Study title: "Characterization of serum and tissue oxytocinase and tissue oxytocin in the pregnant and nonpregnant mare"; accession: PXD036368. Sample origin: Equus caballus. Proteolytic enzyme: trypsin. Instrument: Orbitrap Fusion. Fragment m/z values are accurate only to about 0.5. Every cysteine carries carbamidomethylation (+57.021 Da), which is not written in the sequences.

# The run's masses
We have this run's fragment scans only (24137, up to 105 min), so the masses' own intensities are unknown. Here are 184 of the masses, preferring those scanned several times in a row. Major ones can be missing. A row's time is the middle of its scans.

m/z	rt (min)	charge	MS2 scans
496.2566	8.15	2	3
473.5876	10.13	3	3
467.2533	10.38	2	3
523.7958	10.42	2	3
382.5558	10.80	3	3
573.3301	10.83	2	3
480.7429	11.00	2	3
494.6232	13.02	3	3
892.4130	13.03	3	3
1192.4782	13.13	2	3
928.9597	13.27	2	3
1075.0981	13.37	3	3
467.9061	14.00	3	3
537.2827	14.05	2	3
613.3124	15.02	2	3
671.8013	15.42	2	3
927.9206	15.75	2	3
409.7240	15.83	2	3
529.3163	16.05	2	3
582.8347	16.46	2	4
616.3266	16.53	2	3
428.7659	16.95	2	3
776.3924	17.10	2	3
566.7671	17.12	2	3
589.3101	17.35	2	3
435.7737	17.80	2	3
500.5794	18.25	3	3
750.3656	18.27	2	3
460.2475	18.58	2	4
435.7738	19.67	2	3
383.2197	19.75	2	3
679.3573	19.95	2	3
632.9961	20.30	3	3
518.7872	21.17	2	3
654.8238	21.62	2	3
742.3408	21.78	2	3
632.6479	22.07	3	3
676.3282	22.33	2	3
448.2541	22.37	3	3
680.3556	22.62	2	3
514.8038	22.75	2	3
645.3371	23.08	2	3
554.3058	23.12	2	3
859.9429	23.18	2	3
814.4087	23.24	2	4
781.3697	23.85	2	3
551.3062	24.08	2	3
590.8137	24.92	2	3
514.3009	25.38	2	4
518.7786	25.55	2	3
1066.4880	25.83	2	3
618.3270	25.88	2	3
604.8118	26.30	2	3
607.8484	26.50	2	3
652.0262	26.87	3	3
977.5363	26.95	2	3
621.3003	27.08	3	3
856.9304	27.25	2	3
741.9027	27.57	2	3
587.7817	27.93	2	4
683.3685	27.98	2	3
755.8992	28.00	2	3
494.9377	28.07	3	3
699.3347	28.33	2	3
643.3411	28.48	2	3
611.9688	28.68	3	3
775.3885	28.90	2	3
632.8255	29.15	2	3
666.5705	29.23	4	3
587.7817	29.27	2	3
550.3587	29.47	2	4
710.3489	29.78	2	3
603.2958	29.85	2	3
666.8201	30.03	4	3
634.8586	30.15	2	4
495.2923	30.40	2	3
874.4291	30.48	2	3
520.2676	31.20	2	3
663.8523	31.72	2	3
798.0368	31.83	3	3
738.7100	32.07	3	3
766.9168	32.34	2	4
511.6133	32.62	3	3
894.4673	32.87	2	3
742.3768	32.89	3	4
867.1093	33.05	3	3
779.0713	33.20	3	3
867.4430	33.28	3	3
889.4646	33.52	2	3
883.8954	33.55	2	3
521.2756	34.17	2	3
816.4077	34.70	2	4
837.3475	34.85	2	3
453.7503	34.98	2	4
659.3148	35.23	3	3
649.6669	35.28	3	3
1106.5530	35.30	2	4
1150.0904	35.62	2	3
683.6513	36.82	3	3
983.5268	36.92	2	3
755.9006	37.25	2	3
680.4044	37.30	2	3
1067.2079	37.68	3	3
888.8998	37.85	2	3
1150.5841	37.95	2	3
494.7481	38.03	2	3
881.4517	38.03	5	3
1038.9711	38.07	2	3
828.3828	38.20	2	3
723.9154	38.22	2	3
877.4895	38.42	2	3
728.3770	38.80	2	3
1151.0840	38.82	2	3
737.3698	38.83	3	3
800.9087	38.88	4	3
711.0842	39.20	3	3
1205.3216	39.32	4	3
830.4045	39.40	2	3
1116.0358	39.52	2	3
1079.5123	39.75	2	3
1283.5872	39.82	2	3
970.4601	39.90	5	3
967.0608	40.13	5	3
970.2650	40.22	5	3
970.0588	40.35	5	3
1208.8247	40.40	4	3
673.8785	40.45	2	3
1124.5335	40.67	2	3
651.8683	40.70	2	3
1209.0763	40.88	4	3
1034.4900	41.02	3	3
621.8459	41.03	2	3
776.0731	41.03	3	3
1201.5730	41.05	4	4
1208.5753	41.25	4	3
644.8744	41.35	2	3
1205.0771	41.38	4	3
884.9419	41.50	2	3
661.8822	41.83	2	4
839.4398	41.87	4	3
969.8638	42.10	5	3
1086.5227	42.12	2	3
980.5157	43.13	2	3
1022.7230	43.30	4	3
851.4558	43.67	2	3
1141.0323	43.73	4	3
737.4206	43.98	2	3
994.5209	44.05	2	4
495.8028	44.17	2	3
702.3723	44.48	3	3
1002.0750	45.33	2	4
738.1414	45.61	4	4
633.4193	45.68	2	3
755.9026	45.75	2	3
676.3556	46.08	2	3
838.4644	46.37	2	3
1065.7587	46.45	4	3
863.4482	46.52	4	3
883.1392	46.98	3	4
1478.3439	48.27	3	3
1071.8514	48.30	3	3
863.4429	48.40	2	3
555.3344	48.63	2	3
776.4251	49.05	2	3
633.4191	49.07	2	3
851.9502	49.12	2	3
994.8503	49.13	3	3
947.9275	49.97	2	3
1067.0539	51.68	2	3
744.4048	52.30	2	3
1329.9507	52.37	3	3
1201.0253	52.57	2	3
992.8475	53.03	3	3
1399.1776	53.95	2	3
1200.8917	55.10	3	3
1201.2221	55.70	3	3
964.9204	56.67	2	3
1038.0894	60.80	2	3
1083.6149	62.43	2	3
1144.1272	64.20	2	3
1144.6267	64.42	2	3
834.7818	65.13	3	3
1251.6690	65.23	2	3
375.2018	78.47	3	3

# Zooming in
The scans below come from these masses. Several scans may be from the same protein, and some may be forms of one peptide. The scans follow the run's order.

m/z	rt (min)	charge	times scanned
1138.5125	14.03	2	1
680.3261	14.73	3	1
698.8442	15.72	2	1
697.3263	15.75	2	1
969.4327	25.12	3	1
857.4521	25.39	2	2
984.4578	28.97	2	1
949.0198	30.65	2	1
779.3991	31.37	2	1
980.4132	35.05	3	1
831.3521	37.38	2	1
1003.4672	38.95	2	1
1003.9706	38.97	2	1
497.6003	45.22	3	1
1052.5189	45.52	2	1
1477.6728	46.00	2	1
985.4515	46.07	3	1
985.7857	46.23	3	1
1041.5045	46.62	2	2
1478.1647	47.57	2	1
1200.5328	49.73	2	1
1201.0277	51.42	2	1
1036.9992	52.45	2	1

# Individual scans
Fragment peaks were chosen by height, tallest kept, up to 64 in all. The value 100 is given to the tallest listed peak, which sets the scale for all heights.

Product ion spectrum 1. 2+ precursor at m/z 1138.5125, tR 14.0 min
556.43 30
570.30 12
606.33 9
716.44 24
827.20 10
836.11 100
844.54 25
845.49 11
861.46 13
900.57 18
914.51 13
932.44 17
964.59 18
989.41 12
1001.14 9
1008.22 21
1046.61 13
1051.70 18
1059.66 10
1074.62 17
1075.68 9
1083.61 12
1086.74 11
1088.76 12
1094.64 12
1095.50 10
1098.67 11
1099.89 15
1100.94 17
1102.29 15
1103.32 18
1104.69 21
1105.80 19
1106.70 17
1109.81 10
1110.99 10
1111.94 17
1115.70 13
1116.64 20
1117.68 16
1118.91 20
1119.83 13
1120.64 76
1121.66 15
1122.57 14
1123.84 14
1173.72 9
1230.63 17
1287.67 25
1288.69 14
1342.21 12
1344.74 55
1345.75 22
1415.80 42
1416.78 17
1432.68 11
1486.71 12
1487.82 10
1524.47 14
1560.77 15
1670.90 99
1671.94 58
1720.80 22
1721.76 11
Peaks accounted for:
* 836.11 = y20++
* 1670.90 = y20
* 1671.94 = y20 13C
* 1344.74 = y16
* 1415.80 = y17
* 556.43 = y6
* 844.54 = y9
* 1287.67 = y15
* 716.44 = y7
* 1345.75 = y16 13C
* 1720.80 = b21
* 1008.22 = y24++
* 1116.64 = y12
* 1051.70 = y25++
* 900.57 = y21++
* 964.59 = y23++
* 1416.78 = y17 13C
* 1230.63 = y14
* 932.44 = b11
* 1117.68 = y12 13C
* 1560.77 = b20
* 1288.69 = y15 13C
* 1046.61 = b13
* 914.51 = b11-H2O
* 861.46 = b10
* 989.41 = b12
* 1486.71 = y18
* 1721.76 = b21 13C
* 1432.68 = b18
* 845.49 = y9 13C
* 1098.67 = y12-H2O
* 1487.82 = y18 13C
* 1059.66 = y11
* 1173.72 = y13
* 606.33 = b7
Possible identities: {"SSSSGAEPSAAGGGGGSQGACPALGAK": "99%"}

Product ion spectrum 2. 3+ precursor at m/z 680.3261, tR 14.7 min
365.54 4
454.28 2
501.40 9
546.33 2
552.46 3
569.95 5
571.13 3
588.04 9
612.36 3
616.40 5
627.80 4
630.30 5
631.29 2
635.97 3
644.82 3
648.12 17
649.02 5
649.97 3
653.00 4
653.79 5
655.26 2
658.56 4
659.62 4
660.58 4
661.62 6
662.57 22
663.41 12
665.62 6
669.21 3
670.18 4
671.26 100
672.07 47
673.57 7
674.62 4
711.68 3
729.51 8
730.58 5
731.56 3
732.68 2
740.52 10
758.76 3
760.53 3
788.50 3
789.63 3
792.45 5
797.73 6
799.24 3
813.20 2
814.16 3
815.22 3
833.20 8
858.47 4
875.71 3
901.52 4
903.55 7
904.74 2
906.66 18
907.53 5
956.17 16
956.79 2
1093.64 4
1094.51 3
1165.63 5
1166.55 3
Peaks accounted for:
* 906.66 = y17++
* 956.17 = y18++
* 740.52 = y14++
* 501.40 = y5-NH3
* 901.52 = b8
* 454.28 = y9++
Possible identities: {"KVFANPEDCAGFGKGENAK": "99%"}

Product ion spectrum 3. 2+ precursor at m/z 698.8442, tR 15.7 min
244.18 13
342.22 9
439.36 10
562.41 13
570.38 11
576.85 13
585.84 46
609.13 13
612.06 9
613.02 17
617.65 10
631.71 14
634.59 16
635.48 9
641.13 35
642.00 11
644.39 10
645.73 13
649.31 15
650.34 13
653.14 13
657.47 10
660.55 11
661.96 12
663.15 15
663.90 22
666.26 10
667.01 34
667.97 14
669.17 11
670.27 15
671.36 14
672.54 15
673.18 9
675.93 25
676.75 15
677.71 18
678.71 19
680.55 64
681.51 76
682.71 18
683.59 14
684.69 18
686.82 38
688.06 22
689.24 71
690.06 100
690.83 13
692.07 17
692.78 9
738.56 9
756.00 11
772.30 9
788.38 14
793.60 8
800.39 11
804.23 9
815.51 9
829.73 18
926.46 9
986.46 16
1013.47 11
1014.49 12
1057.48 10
Peaks accounted for:
* 690.06 = prec-H2O++
* 585.84 = y11++
* 986.46 = y9
* 788.38 = b7
* 609.13 = y6
* 1057.48 = y10
Possible identities: {"LILATM(ox)ESM(ox)NGGK": "99%"}

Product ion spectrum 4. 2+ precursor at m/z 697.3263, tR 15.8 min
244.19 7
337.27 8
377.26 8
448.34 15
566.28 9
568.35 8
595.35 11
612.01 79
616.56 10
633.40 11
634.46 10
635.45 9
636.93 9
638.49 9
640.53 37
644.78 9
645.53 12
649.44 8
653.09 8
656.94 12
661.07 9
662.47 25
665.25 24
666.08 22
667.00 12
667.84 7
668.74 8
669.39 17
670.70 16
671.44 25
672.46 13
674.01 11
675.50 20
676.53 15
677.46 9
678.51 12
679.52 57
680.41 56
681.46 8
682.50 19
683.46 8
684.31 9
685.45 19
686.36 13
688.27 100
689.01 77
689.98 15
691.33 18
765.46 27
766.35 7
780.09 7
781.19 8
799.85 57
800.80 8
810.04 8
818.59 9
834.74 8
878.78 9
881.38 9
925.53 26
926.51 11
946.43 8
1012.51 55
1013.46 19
Peaks accounted for:
* 688.27 = prec-H2O++
* 612.01 = y11++
* 1012.51 = y9
* 640.53 = y12++
* 765.46 = y7
* 925.53 = y8
* 1013.46 = y9 13C
* 669.39 = b7-NH3
* 448.34 = y4
* 595.35 = y5
* 926.51 = y8 13C
* 377.26 = y3
* 946.43 = b9
* 766.35 = y7 13C
Possible identities: {"NGPISCGIM(ox)ATEK": "99%"}

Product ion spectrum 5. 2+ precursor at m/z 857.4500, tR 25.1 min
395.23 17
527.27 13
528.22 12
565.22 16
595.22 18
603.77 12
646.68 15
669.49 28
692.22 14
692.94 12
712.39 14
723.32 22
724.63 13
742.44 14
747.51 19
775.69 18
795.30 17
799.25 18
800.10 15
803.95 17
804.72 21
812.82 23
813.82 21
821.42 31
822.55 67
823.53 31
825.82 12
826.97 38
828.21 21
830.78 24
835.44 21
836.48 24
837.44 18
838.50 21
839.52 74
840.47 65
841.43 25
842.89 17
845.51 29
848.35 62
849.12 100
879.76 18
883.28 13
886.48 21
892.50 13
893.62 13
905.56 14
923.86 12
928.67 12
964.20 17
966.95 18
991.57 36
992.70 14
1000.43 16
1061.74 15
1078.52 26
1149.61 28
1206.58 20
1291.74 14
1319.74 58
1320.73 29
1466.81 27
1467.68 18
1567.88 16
Peaks accounted for:
* 848.35 = prec-H2O++
* 1319.74 = b13
* 991.57 = b9
* 821.42 = b7
* 1320.73 = b13 13C
* 1149.61 = b11
* 1466.81 = b14
* 1078.52 = b10
* 836.48 = y8
* 723.32 = y7
* 1206.58 = b12
* 1467.68 = b14 13C
* 395.23 = y3
* 1567.88 = b15
* 565.22 = y5
* 992.70 = b9 13C
* 1291.74 = a13
Possible identities: {"RANNTTYGLSAGIFTK": "99%"}

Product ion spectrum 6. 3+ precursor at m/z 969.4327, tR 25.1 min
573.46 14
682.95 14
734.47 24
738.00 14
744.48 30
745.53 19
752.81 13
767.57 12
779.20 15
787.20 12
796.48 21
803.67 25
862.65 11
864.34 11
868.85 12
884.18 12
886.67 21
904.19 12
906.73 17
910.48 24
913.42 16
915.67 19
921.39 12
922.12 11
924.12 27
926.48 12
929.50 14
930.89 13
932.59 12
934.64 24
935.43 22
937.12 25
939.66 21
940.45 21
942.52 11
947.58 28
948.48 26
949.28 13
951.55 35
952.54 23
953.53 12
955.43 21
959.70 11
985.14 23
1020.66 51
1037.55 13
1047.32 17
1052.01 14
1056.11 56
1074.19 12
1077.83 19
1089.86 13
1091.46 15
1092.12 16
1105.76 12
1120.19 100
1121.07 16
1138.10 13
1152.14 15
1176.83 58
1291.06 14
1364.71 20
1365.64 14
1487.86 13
Peaks accounted for:
* 1120.19 = y20++
* 1176.83 = y21++
* 1056.11 = y18++
* 1020.66 = y17++
* 934.64 = y15++
* 985.14 = y16++
* 796.48 = b7
* 1091.46 = y19++
* 884.18 = y14++
Possible identities: {"YYEVLGAAATTDYNNNQEGREEDQR": "90%"}

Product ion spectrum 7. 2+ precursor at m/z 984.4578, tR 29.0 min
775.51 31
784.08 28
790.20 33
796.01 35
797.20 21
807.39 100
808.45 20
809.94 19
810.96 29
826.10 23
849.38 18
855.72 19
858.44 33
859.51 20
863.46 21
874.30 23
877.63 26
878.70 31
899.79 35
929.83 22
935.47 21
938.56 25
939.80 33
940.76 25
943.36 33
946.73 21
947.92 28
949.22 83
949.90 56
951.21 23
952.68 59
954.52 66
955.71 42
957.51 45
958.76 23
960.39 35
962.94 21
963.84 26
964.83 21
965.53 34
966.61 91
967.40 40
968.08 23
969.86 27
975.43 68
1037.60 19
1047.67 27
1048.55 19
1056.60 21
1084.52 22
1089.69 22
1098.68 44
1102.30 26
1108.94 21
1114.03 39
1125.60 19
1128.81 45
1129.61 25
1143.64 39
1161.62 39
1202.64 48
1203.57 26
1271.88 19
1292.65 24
Peaks accounted for:
* 807.39 = y7
* 975.43 = prec-H2O++
* 954.52 = y8
* 1202.64 = y10
* 955.71 = y8 13C
* 1161.62 = b10
* 796.01 = y14++
* 877.63 = y15++
* 1203.57 = y10 13C
* 808.45 = y7 13C
Possible identities: {"LTYSTSLTM(ox)FPSTNNM(ox)K": "90%"}

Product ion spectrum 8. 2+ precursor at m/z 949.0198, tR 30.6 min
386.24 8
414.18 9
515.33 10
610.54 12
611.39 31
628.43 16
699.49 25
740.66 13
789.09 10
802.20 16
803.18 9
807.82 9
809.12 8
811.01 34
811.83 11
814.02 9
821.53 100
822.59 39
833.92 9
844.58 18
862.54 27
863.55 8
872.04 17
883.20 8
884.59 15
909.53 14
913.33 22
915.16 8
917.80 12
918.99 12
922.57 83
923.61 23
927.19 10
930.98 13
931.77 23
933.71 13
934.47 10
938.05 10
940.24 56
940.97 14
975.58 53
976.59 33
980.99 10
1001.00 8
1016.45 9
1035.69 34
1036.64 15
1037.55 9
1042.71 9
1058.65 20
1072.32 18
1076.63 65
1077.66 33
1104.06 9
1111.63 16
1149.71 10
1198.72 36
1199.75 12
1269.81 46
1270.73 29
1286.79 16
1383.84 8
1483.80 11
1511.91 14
Peaks accounted for:
* 821.53 = y7
* 922.57 = y8
* 1076.63 = b9
* 940.24 = prec-H2O++
* 975.58 = b8
* 1269.81 = y11
* 822.59 = y7 13C
* 1198.72 = y10
* 811.01 = y14++
* 1035.69 = y9
* 1077.66 = b9 13C
* 976.59 = b8 13C
* 611.39 = y5
* 1270.73 = y11 13C
* 862.54 = b7
* 699.49 = b6
* 923.61 = y8 13C
* 1058.65 = b9-H2O
* 844.58 = b7-H2O
* 628.43 = b5
* 1286.79 = b11
* 1036.64 = y9 13C
* 1511.91 = b13
* 1199.75 = y10 13C
* 1483.80 = y13
* 515.33 = b4
* 414.18 = b3
* 386.24 = y3 or a3
* 863.55 = b7 13C
* 1383.84 = b12
Possible identities: {"IYHTIAYLTPLPQPNR": "99%"}

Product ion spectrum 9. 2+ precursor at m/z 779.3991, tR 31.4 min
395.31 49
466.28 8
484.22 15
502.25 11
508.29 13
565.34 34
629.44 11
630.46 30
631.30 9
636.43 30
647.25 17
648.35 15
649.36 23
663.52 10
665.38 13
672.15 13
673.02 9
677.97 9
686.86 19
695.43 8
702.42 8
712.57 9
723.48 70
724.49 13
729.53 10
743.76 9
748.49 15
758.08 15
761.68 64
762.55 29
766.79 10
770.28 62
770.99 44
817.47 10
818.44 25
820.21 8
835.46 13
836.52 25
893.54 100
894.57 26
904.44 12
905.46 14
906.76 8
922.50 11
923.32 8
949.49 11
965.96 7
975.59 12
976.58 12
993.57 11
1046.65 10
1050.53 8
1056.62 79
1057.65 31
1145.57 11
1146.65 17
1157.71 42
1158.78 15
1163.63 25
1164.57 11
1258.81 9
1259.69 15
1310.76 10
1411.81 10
Against scan 5, the neutral mass is about 156.10 Da lighter. The peaks in common include that scan's y3, y5, y7 and y8. Moved by the same mass: scan 5's b7 to 665.38 (b6 here), b9 to 835.46 (b8 here), b10 to 922.50 (b9 here), b11 to 993.57 (b10 here), b12 to 1050.53 (b11 here).
Peaks accounted for:
* 893.54 = y9
* 1056.62 = y10
* 723.48 = y7
* 770.28 = prec-H2O++
* 395.31 = y3
* 1157.71 = y11
* 565.34 = y5
* 1057.65 = y10 13C
* 636.43 = y6
* 894.57 = y9 13C
* 818.44 = b8-NH3
* 1163.63 = b12
* 836.52 = y8
* 686.86 = y13++
* 647.25 = b6-H2O
* 1146.65 = b12-NH3
* 1158.78 = y11 13C
* 484.22 = b5-H2O
* 905.46 = b9-NH3
* 508.29 = y4
* 724.49 = y7 13C
* 835.46 = b8
* 665.38 = b6
* 976.58 = b10-NH3
* 975.59 = b10-H2O
* 904.44 = b9-H2O
* 1164.57 = b12 13C
* 502.25 = b5
* 922.50 = b9
* 1145.57 = b12-H2O
* 993.57 = b10
* 1310.76 = b13
* 817.47 = b8-H2O
* 1411.81 = b14
* 1258.81 = y12
* 1050.53 = b11
* 923.32 = b9 13C
Possible identities: {"ANNTTYGLSAGIFTK": "99%"}

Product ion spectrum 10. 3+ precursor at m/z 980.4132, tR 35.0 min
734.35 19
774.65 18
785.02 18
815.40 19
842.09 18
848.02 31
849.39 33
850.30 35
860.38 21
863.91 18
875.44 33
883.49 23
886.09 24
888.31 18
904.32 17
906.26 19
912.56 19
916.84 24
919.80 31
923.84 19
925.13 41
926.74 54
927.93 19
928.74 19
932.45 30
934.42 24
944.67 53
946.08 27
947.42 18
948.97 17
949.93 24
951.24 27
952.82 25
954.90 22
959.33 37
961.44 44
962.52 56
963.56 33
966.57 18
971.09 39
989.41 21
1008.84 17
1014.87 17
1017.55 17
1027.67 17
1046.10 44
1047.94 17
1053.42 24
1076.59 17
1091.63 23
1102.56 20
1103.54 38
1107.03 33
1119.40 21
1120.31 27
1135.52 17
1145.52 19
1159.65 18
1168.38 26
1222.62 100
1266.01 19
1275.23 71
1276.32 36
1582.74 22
Peaks accounted for:
* 1275.23 = b22++
* 962.52 = y8
* 961.44 = y24+++ or a9
* 1046.10 = b18++
* 925.13 = b16++
* 1103.54 = b19++
* 963.56 = y8 13C
* 849.39 = y7
* 919.80 = y15++
* 1168.38 = b20++
* 1091.63 = y9
* 989.41 = b9 or b17++
* 860.38 = b8 or b15++
* 1102.56 = b10
* 734.35 = y6
Possible identities: {"GDAEKTEEELEEEDDEELDETLSER": "90%"}

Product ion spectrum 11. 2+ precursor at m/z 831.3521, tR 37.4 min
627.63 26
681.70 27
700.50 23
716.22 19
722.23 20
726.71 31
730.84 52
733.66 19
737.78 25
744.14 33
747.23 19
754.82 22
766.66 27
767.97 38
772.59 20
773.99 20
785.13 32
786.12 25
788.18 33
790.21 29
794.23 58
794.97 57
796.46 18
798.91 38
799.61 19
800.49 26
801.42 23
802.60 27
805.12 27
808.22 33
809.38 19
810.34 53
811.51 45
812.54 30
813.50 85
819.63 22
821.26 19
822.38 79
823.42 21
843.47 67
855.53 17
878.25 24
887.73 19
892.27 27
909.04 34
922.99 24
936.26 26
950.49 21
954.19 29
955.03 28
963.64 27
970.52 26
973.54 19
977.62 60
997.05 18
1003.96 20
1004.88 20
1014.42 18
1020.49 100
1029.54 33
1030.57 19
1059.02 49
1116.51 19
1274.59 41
Peaks accounted for:
* 822.38 = prec-H2O++
* 843.47 = y7
* 730.84 = y12++
* 1274.59 = y11
* 1029.54 = y8
* 1030.57 = y8 13C
* 1116.51 = y9
Possible identities: {"NSWGTSWGEDGYFR": "99%"}

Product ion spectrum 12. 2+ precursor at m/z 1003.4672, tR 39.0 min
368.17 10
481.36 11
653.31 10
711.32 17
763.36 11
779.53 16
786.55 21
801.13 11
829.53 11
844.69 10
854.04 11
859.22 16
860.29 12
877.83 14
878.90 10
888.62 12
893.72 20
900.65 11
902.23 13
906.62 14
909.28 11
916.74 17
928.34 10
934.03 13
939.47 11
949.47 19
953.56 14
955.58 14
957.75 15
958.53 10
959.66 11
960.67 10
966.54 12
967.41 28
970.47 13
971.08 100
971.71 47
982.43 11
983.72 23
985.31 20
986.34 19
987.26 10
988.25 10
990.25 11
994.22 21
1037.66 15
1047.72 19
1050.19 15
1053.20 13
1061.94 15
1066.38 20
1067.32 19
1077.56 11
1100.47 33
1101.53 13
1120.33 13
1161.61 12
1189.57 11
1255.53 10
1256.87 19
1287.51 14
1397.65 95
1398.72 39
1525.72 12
Peaks accounted for:
* 1397.65 = y12
* 1398.72 = y12 13C
* 1100.47 = y9
* 893.72 = y15++
* 779.53 = a7
* 953.56 = y8
* 906.62 = b8
* 1101.53 = y9 13C
* 1525.72 = y13
* 481.36 = b4
* 763.36 = y13++
* 653.31 = y5
* 368.17 = b3
Possible identities: {"GYFIQPTVFSNVSDEM(ox)R": "90%"}

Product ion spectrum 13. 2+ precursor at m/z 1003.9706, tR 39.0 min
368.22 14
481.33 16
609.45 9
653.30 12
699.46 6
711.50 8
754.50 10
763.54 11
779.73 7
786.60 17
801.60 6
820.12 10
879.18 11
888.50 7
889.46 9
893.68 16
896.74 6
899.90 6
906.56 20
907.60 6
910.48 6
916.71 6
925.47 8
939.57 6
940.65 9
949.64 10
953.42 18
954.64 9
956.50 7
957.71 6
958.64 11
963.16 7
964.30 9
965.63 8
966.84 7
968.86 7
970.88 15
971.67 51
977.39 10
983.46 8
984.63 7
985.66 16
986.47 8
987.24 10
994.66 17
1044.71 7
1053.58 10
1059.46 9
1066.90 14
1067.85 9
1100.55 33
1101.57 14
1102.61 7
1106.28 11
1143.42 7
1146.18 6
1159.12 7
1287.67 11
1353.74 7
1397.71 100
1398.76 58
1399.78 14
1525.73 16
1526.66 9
Peaks accounted for:
* 1397.71 = y12
* 1398.76 = y12 13C
* 1100.55 = y9
* 906.56 = b8
* 953.42 = y8
* 994.66 = prec-H2O++
* 481.33 = b4
* 893.68 = y15++
* 1525.73 = y13
* 368.22 = b3
* 1101.57 = y9 13C
* 653.30 = y5
* 763.54 = y13++
* 754.50 = y13-H2O++
* 1053.58 = b9
* 820.12 = y14++
* 1526.66 = y13 13C
* 889.46 = b8-NH3
* 609.45 = b5
* 1353.74 = b12
* 888.50 = b8-H2O
* 907.60 = b8 13C
* 699.46 = y12++
Possible identities: {"GYFIQPTVFSNVSDEM(ox)R at M+1": "90%"}

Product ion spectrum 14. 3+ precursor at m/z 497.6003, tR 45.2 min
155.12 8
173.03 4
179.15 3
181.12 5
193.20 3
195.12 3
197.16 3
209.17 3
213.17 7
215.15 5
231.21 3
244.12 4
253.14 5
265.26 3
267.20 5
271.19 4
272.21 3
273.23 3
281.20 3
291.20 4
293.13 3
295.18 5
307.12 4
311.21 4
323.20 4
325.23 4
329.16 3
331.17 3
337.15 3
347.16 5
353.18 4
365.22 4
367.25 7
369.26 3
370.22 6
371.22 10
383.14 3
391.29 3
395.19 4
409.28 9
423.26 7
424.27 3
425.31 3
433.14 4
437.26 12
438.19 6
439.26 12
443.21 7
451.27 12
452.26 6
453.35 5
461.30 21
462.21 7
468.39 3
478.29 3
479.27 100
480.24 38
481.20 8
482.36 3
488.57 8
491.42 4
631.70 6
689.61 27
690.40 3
Peaks accounted for: none made
Possible identities: no peptide assigned

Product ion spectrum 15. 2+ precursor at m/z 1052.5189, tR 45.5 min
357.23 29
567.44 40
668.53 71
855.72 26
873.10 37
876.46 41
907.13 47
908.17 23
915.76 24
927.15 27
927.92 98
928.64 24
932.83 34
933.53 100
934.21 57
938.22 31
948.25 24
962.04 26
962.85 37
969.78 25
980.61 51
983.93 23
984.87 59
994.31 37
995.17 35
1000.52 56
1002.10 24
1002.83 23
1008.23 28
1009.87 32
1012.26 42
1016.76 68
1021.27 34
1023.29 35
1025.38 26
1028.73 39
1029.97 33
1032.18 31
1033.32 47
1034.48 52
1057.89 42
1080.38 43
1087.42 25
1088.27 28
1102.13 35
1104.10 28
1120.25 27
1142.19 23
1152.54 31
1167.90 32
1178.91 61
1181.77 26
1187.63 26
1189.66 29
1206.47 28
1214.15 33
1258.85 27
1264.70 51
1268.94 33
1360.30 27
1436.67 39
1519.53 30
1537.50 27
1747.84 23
Peaks accounted for:
* 668.53 = y6
* 876.46 = b8
* 567.44 = y5
* 1436.67 = b14
* 1028.73 = y10
* 357.23 = y3
* 1747.84 = b17
Possible identities: {"GTDECAIESIAM(ox)AATPIPKL": "90%"}

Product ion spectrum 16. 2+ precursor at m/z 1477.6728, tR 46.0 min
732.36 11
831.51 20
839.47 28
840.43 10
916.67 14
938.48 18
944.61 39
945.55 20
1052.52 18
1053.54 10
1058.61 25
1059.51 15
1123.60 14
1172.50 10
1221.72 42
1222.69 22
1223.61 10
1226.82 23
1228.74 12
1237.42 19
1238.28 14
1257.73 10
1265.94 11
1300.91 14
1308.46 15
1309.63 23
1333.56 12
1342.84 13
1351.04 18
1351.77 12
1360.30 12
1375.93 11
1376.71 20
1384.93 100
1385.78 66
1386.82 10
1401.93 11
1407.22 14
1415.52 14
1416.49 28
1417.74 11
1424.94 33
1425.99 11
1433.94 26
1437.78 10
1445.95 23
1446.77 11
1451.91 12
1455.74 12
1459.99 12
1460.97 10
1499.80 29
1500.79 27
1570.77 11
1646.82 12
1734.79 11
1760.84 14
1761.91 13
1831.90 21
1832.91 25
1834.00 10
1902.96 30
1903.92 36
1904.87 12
Peaks accounted for:
* 1384.93 = y24++ or b11
* 1221.72 = b10
* 944.61 = b8
* 1903.92 = b16 13C
* 1902.96 = b16
* 1499.80 = b12
* 839.47 = y8
* 1500.79 = b12 13C
* 1832.91 = b15 13C
* 1058.61 = b9
* 1222.69 = b10 13C
* 1831.90 = b15
* 945.55 = b8 13C
* 831.51 = b7
* 938.48 = y9
* 1052.52 = y10
* 1059.51 = b9 13C
* 1760.84 = b14
* 916.67 = a8 or b15++
* 1123.60 = y11
* 1761.91 = b14 13C
* 1646.82 = b13
* 1455.74 = y14
* 1570.77 = y15
* 1053.54 = y10 13C
* 840.43 = y8 13C
Possible identities: {"VSPDRIYINYYDM(ox)NAANVGWNGSTFA": "99%"}

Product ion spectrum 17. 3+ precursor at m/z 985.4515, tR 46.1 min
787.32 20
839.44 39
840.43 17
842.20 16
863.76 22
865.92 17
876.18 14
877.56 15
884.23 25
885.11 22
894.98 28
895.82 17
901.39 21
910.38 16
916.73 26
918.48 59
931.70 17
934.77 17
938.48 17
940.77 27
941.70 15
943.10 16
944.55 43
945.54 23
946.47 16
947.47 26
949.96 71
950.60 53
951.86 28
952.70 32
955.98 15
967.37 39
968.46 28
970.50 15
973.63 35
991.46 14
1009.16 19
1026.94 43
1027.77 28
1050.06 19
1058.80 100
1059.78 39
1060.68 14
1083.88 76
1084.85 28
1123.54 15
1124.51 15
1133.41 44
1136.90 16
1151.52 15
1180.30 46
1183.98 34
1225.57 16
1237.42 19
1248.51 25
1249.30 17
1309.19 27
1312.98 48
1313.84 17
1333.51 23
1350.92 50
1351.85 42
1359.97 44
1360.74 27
The same neutral mass as scan 16, at another charge and at about the same time. Shared peaks include that scan's b8, y8, y9 and y11.
Peaks accounted for:
* 1058.80 = b18++ or b9
* 1180.30 = b20++
* 1359.97 = b24++
* 944.55 = b8
* 839.44 = y8
* 1309.19 = b23++
* 916.73 = b15++
* 945.54 = b8 13C
* 1237.42 = b21++
* 1009.16 = b17++
* 938.48 = y9
* 840.43 = y8 13C
* 1123.54 = y11
Possible identities: {"VSPDRIYINYYDM(ox)NAANVGWNGSTFA": "90%"}

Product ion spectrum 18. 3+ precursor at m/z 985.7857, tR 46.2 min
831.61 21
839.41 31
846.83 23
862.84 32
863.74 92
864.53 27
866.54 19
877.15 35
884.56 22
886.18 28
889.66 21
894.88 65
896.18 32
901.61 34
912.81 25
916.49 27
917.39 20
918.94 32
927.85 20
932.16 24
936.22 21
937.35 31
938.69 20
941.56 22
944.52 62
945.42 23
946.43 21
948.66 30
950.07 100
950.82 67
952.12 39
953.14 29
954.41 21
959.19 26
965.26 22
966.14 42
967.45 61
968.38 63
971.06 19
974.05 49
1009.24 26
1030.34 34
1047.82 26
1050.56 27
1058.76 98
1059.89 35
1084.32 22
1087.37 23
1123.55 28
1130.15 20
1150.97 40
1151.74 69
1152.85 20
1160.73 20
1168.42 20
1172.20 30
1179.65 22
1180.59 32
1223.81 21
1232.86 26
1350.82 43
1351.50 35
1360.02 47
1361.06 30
Peaks accounted for:
* 1058.76 = b18++ or b9
* 944.52 = b8
* 1360.02 = b24++
* 952.12 = b16++
* 839.41 = y8
* 1123.55 = y11
* 916.49 = b15++ or a8
* 1009.24 = b17++
* 945.42 = b8 13C
* 1087.37 = b19++
* 831.61 = b7
Possible identities: {"VSPDRIYINYYDM(ox)NAANVGWNGSTFA at M+1": "80%"}

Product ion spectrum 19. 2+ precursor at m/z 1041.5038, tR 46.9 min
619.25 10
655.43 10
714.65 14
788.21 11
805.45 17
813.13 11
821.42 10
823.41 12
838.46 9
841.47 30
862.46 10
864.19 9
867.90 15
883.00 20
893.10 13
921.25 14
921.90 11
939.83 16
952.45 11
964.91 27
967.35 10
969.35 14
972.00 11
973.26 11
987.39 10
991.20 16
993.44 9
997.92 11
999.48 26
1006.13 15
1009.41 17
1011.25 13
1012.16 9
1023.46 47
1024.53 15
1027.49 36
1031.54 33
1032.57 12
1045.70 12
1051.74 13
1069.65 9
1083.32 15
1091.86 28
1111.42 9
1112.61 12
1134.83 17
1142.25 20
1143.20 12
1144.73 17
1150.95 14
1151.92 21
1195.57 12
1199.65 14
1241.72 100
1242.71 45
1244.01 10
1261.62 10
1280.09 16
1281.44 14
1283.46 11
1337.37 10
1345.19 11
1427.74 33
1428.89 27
Peaks accounted for: none made
Possible identities: unassigned

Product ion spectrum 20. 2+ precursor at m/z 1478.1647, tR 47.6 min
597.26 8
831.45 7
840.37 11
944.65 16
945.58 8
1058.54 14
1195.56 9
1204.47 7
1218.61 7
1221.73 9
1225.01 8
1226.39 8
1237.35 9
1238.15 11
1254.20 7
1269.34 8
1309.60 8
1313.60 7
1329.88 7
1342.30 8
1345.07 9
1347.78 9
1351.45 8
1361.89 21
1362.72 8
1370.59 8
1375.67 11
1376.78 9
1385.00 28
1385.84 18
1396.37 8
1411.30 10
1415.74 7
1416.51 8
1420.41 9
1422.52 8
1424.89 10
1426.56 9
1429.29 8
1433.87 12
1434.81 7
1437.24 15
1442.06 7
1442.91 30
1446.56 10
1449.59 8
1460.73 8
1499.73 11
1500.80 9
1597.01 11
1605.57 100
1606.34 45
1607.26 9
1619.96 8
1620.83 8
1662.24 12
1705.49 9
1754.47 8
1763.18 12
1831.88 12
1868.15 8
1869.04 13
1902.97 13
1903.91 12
Against scan 16, this peptide measures about 0.98 Da heavier. Recurring here: scan 16's b7, b8, b9, b10, b12, b15 and b16.
Peaks accounted for:
* 944.65 = b8
* 1058.54 = b9
* 1902.97 = b16
* 1433.87 = b25++
* 1903.91 = b16 13C
* 1831.88 = b15
* 1499.73 = b12
* 840.37 = y8
* 1500.80 = b12 13C
* 1195.56 = y12
* 1221.73 = b10
* 1309.60 = y13
* 945.58 = b8 13C
* 597.26 = y6
* 1204.47 = b10-NH3
* 831.45 = b7
Possible identities: {"VSPDRIYINYYDM(ox)NAANVGWN(deam)GSTFA": "90%"}

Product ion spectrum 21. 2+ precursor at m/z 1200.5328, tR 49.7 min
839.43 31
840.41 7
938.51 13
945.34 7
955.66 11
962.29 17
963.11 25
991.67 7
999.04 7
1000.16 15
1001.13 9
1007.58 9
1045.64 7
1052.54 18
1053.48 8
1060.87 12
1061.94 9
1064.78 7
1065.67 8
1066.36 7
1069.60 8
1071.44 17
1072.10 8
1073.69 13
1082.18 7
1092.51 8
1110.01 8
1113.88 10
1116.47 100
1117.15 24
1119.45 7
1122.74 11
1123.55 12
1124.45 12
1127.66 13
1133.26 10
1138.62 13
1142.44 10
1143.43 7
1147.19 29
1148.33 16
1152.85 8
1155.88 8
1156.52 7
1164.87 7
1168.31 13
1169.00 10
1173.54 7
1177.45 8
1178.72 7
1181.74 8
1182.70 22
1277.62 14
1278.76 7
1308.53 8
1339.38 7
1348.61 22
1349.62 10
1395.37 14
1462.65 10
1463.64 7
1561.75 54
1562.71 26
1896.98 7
Relative to scan 16, this peptide measures about 554.28 Da lighter. Shared peaks include scan 16's y8, y9, y10 and y11. Shifted by that mass: that scan's b13 to 1092.51 (b8 here), b15 to 1277.62 (b10 here), b16 to 1348.61 (b11 here).
Peaks accounted for:
* 1561.75 = b13
* 839.43 = y8
* 1562.71 = b13 13C
* 1348.61 = b11
* 1052.54 = y10
* 1277.62 = b10
* 938.51 = y9
* 1123.55 = y11
* 1462.65 = b12
* 1349.62 = b11 13C
* 1092.51 = b8
* 1053.48 = y10 13C
* 1308.53 = y13
* 1278.76 = b10 13C
* 1463.64 = b12 13C
* 1896.98 = y17
* 1178.72 = a9
* 840.41 = y8 13C
Possible identities: {"IYINYYDM(ox)NAANVGWNGSTFA": "90%"}

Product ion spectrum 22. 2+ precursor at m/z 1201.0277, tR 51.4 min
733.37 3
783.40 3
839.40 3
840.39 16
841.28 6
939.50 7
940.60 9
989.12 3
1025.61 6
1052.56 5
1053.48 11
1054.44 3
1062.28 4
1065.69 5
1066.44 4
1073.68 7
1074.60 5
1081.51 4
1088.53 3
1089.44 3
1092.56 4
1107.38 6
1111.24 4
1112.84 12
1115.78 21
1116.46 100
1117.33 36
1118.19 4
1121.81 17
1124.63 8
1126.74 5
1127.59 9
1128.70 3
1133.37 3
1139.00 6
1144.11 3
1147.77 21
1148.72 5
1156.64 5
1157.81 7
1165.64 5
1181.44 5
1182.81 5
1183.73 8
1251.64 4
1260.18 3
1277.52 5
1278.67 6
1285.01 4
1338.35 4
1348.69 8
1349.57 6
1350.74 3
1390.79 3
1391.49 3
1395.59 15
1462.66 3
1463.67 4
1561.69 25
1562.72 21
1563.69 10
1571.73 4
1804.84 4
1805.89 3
Against scan 21, this peptide measures about 0.99 Da heavier. Recurring here: scan 21's b8, b10, b11, b12 and b13.
Peaks accounted for:
* 1561.69 = b13
* 1562.72 = b13 13C
* 840.39 = y8
* 1053.48 = y10
* 1348.69 = b11
* 1124.63 = y11
* 939.50 = y9
* 1349.57 = b11 13C
* 841.28 = y8 13C
* 1277.52 = b10
* 1571.73 = y15
* 1092.56 = b8
* 1804.84 = b15
* 1462.66 = b12
* 783.40 = y7
* 1054.44 = y10 13C
* 1805.89 = b15 13C
Possible identities: {"IYINYYDM(ox)NAANVGWN(deam)GSTFA": "85%"}

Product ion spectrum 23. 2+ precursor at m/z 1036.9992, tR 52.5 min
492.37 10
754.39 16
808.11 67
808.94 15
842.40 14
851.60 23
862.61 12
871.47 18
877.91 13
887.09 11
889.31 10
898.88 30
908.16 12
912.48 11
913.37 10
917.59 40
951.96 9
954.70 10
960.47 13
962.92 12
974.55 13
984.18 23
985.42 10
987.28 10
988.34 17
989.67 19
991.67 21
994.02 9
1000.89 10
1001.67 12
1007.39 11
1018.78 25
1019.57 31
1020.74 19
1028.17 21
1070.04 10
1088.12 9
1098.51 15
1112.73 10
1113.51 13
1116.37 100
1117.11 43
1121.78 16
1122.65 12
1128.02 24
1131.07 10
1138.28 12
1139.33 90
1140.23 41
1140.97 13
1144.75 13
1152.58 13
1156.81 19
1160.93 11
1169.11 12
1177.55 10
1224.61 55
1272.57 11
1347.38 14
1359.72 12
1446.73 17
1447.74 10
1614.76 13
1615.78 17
Peaks accounted for:
* 808.11 = y15++
* 917.59 = y7
* 851.60 = y16++
* 1028.17 = prec-H2O++
* 1446.73 = y13
* 754.39 = y6
* 1614.76 = y15
* 908.16 = y17++
* 1359.72 = y12
* 1272.57 = y11
* 1447.74 = y13 13C
* 492.37 = y4
Possible identities: {"EELSPASSGNAIYDFFIGR": "98%"}

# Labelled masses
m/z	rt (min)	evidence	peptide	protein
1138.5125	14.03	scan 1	SSSSGAEPSAAGGGGGSQGACPALGAK	RTN3
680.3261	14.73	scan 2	KVFANPEDCAGFGKGENAK	MGST1
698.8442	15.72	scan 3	LILATM(ox)ESM(ox)NGGK	ALDH1A1
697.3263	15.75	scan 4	NGPISCGIM(ox)ATEK	CTSZ
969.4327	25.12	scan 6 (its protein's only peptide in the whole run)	YYEVLGAAATTDYNNNQEGREEDQR	BAG6 (rests on one peptide)
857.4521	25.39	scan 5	RANNTTYGLSAGIFTK	a variant or close relative of ALDH1A1
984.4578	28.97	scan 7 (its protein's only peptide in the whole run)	LTYSTSLTM(ox)FPSTNNM(ox)K	MT-ND2 (rests on one peptide)
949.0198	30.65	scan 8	IYHTIAYLTPLPQPNR	MGST1
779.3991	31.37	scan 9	ANNTTYGLSAGIFTK	a variant or close relative of ALDH1A1
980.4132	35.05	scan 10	GDAEKTEEELEEEDDEELDETLSER	TOMM22
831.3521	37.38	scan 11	NSWGTSWGEDGYFR	CTSC
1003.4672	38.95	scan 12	GYFIQPTVFSNVSDEM(ox)R	ALDH1A1
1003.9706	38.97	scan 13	GYFIQPTVFSNVSDEM(ox)R at M+1	ALDH1A1
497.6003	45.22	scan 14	not assigned	-
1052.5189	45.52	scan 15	GTDECAIESIAM(ox)AATPIPKL	CTSC
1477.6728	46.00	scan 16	VSPDRIYINYYDM(ox)NAANVGWNGSTFA	MIF
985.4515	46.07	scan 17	VSPDRIYINYYDM(ox)NAANVGWNGSTFA	MIF
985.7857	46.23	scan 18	VSPDRIYINYYDM(ox)NAANVGWNGSTFA at M+1 (uncertain)	MIF, if the peptide is right
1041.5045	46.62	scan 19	not assigned	-
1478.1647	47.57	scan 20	VSPDRIYINYYDM(ox)NAANVGWN(deam)GSTFA	MIF
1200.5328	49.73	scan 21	IYINYYDM(ox)NAANVGWNGSTFA	MIF
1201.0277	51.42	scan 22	IYINYYDM(ox)NAANVGWN(deam)GSTFA	MIF
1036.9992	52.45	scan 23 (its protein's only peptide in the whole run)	EELSPASSGNAIYDFFIGR	LBR (rests on one peptide)

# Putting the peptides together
- Scans 2 and 8: 2 peptides of Microsomal glutathione S-transferase 1 (MGST1, F6U8C2). These scans cover residues 42-60 and 115-130 of its 155 residues.
- Scans 3, 5, 9, 12 and 13: 4 peptides of Aldehyde dehydrogenase 1A1 (ALDH1A1, P15437) or of its close relatives.
- Scans 11 and 15: 2 peptides of Dipeptidyl peptidase 1 (CTSC, A0A3Q2LHV6). These scans cover residues 527-540 and 544-563 of its 563 residues.
- Scans 16, 17, 20, 21 and 22: 2 peptides of Macrophage migration inhibitory factor (MIF, F6S243). These scans cover residues 90-115 of its 115 residues. Scan 18 may belong here too.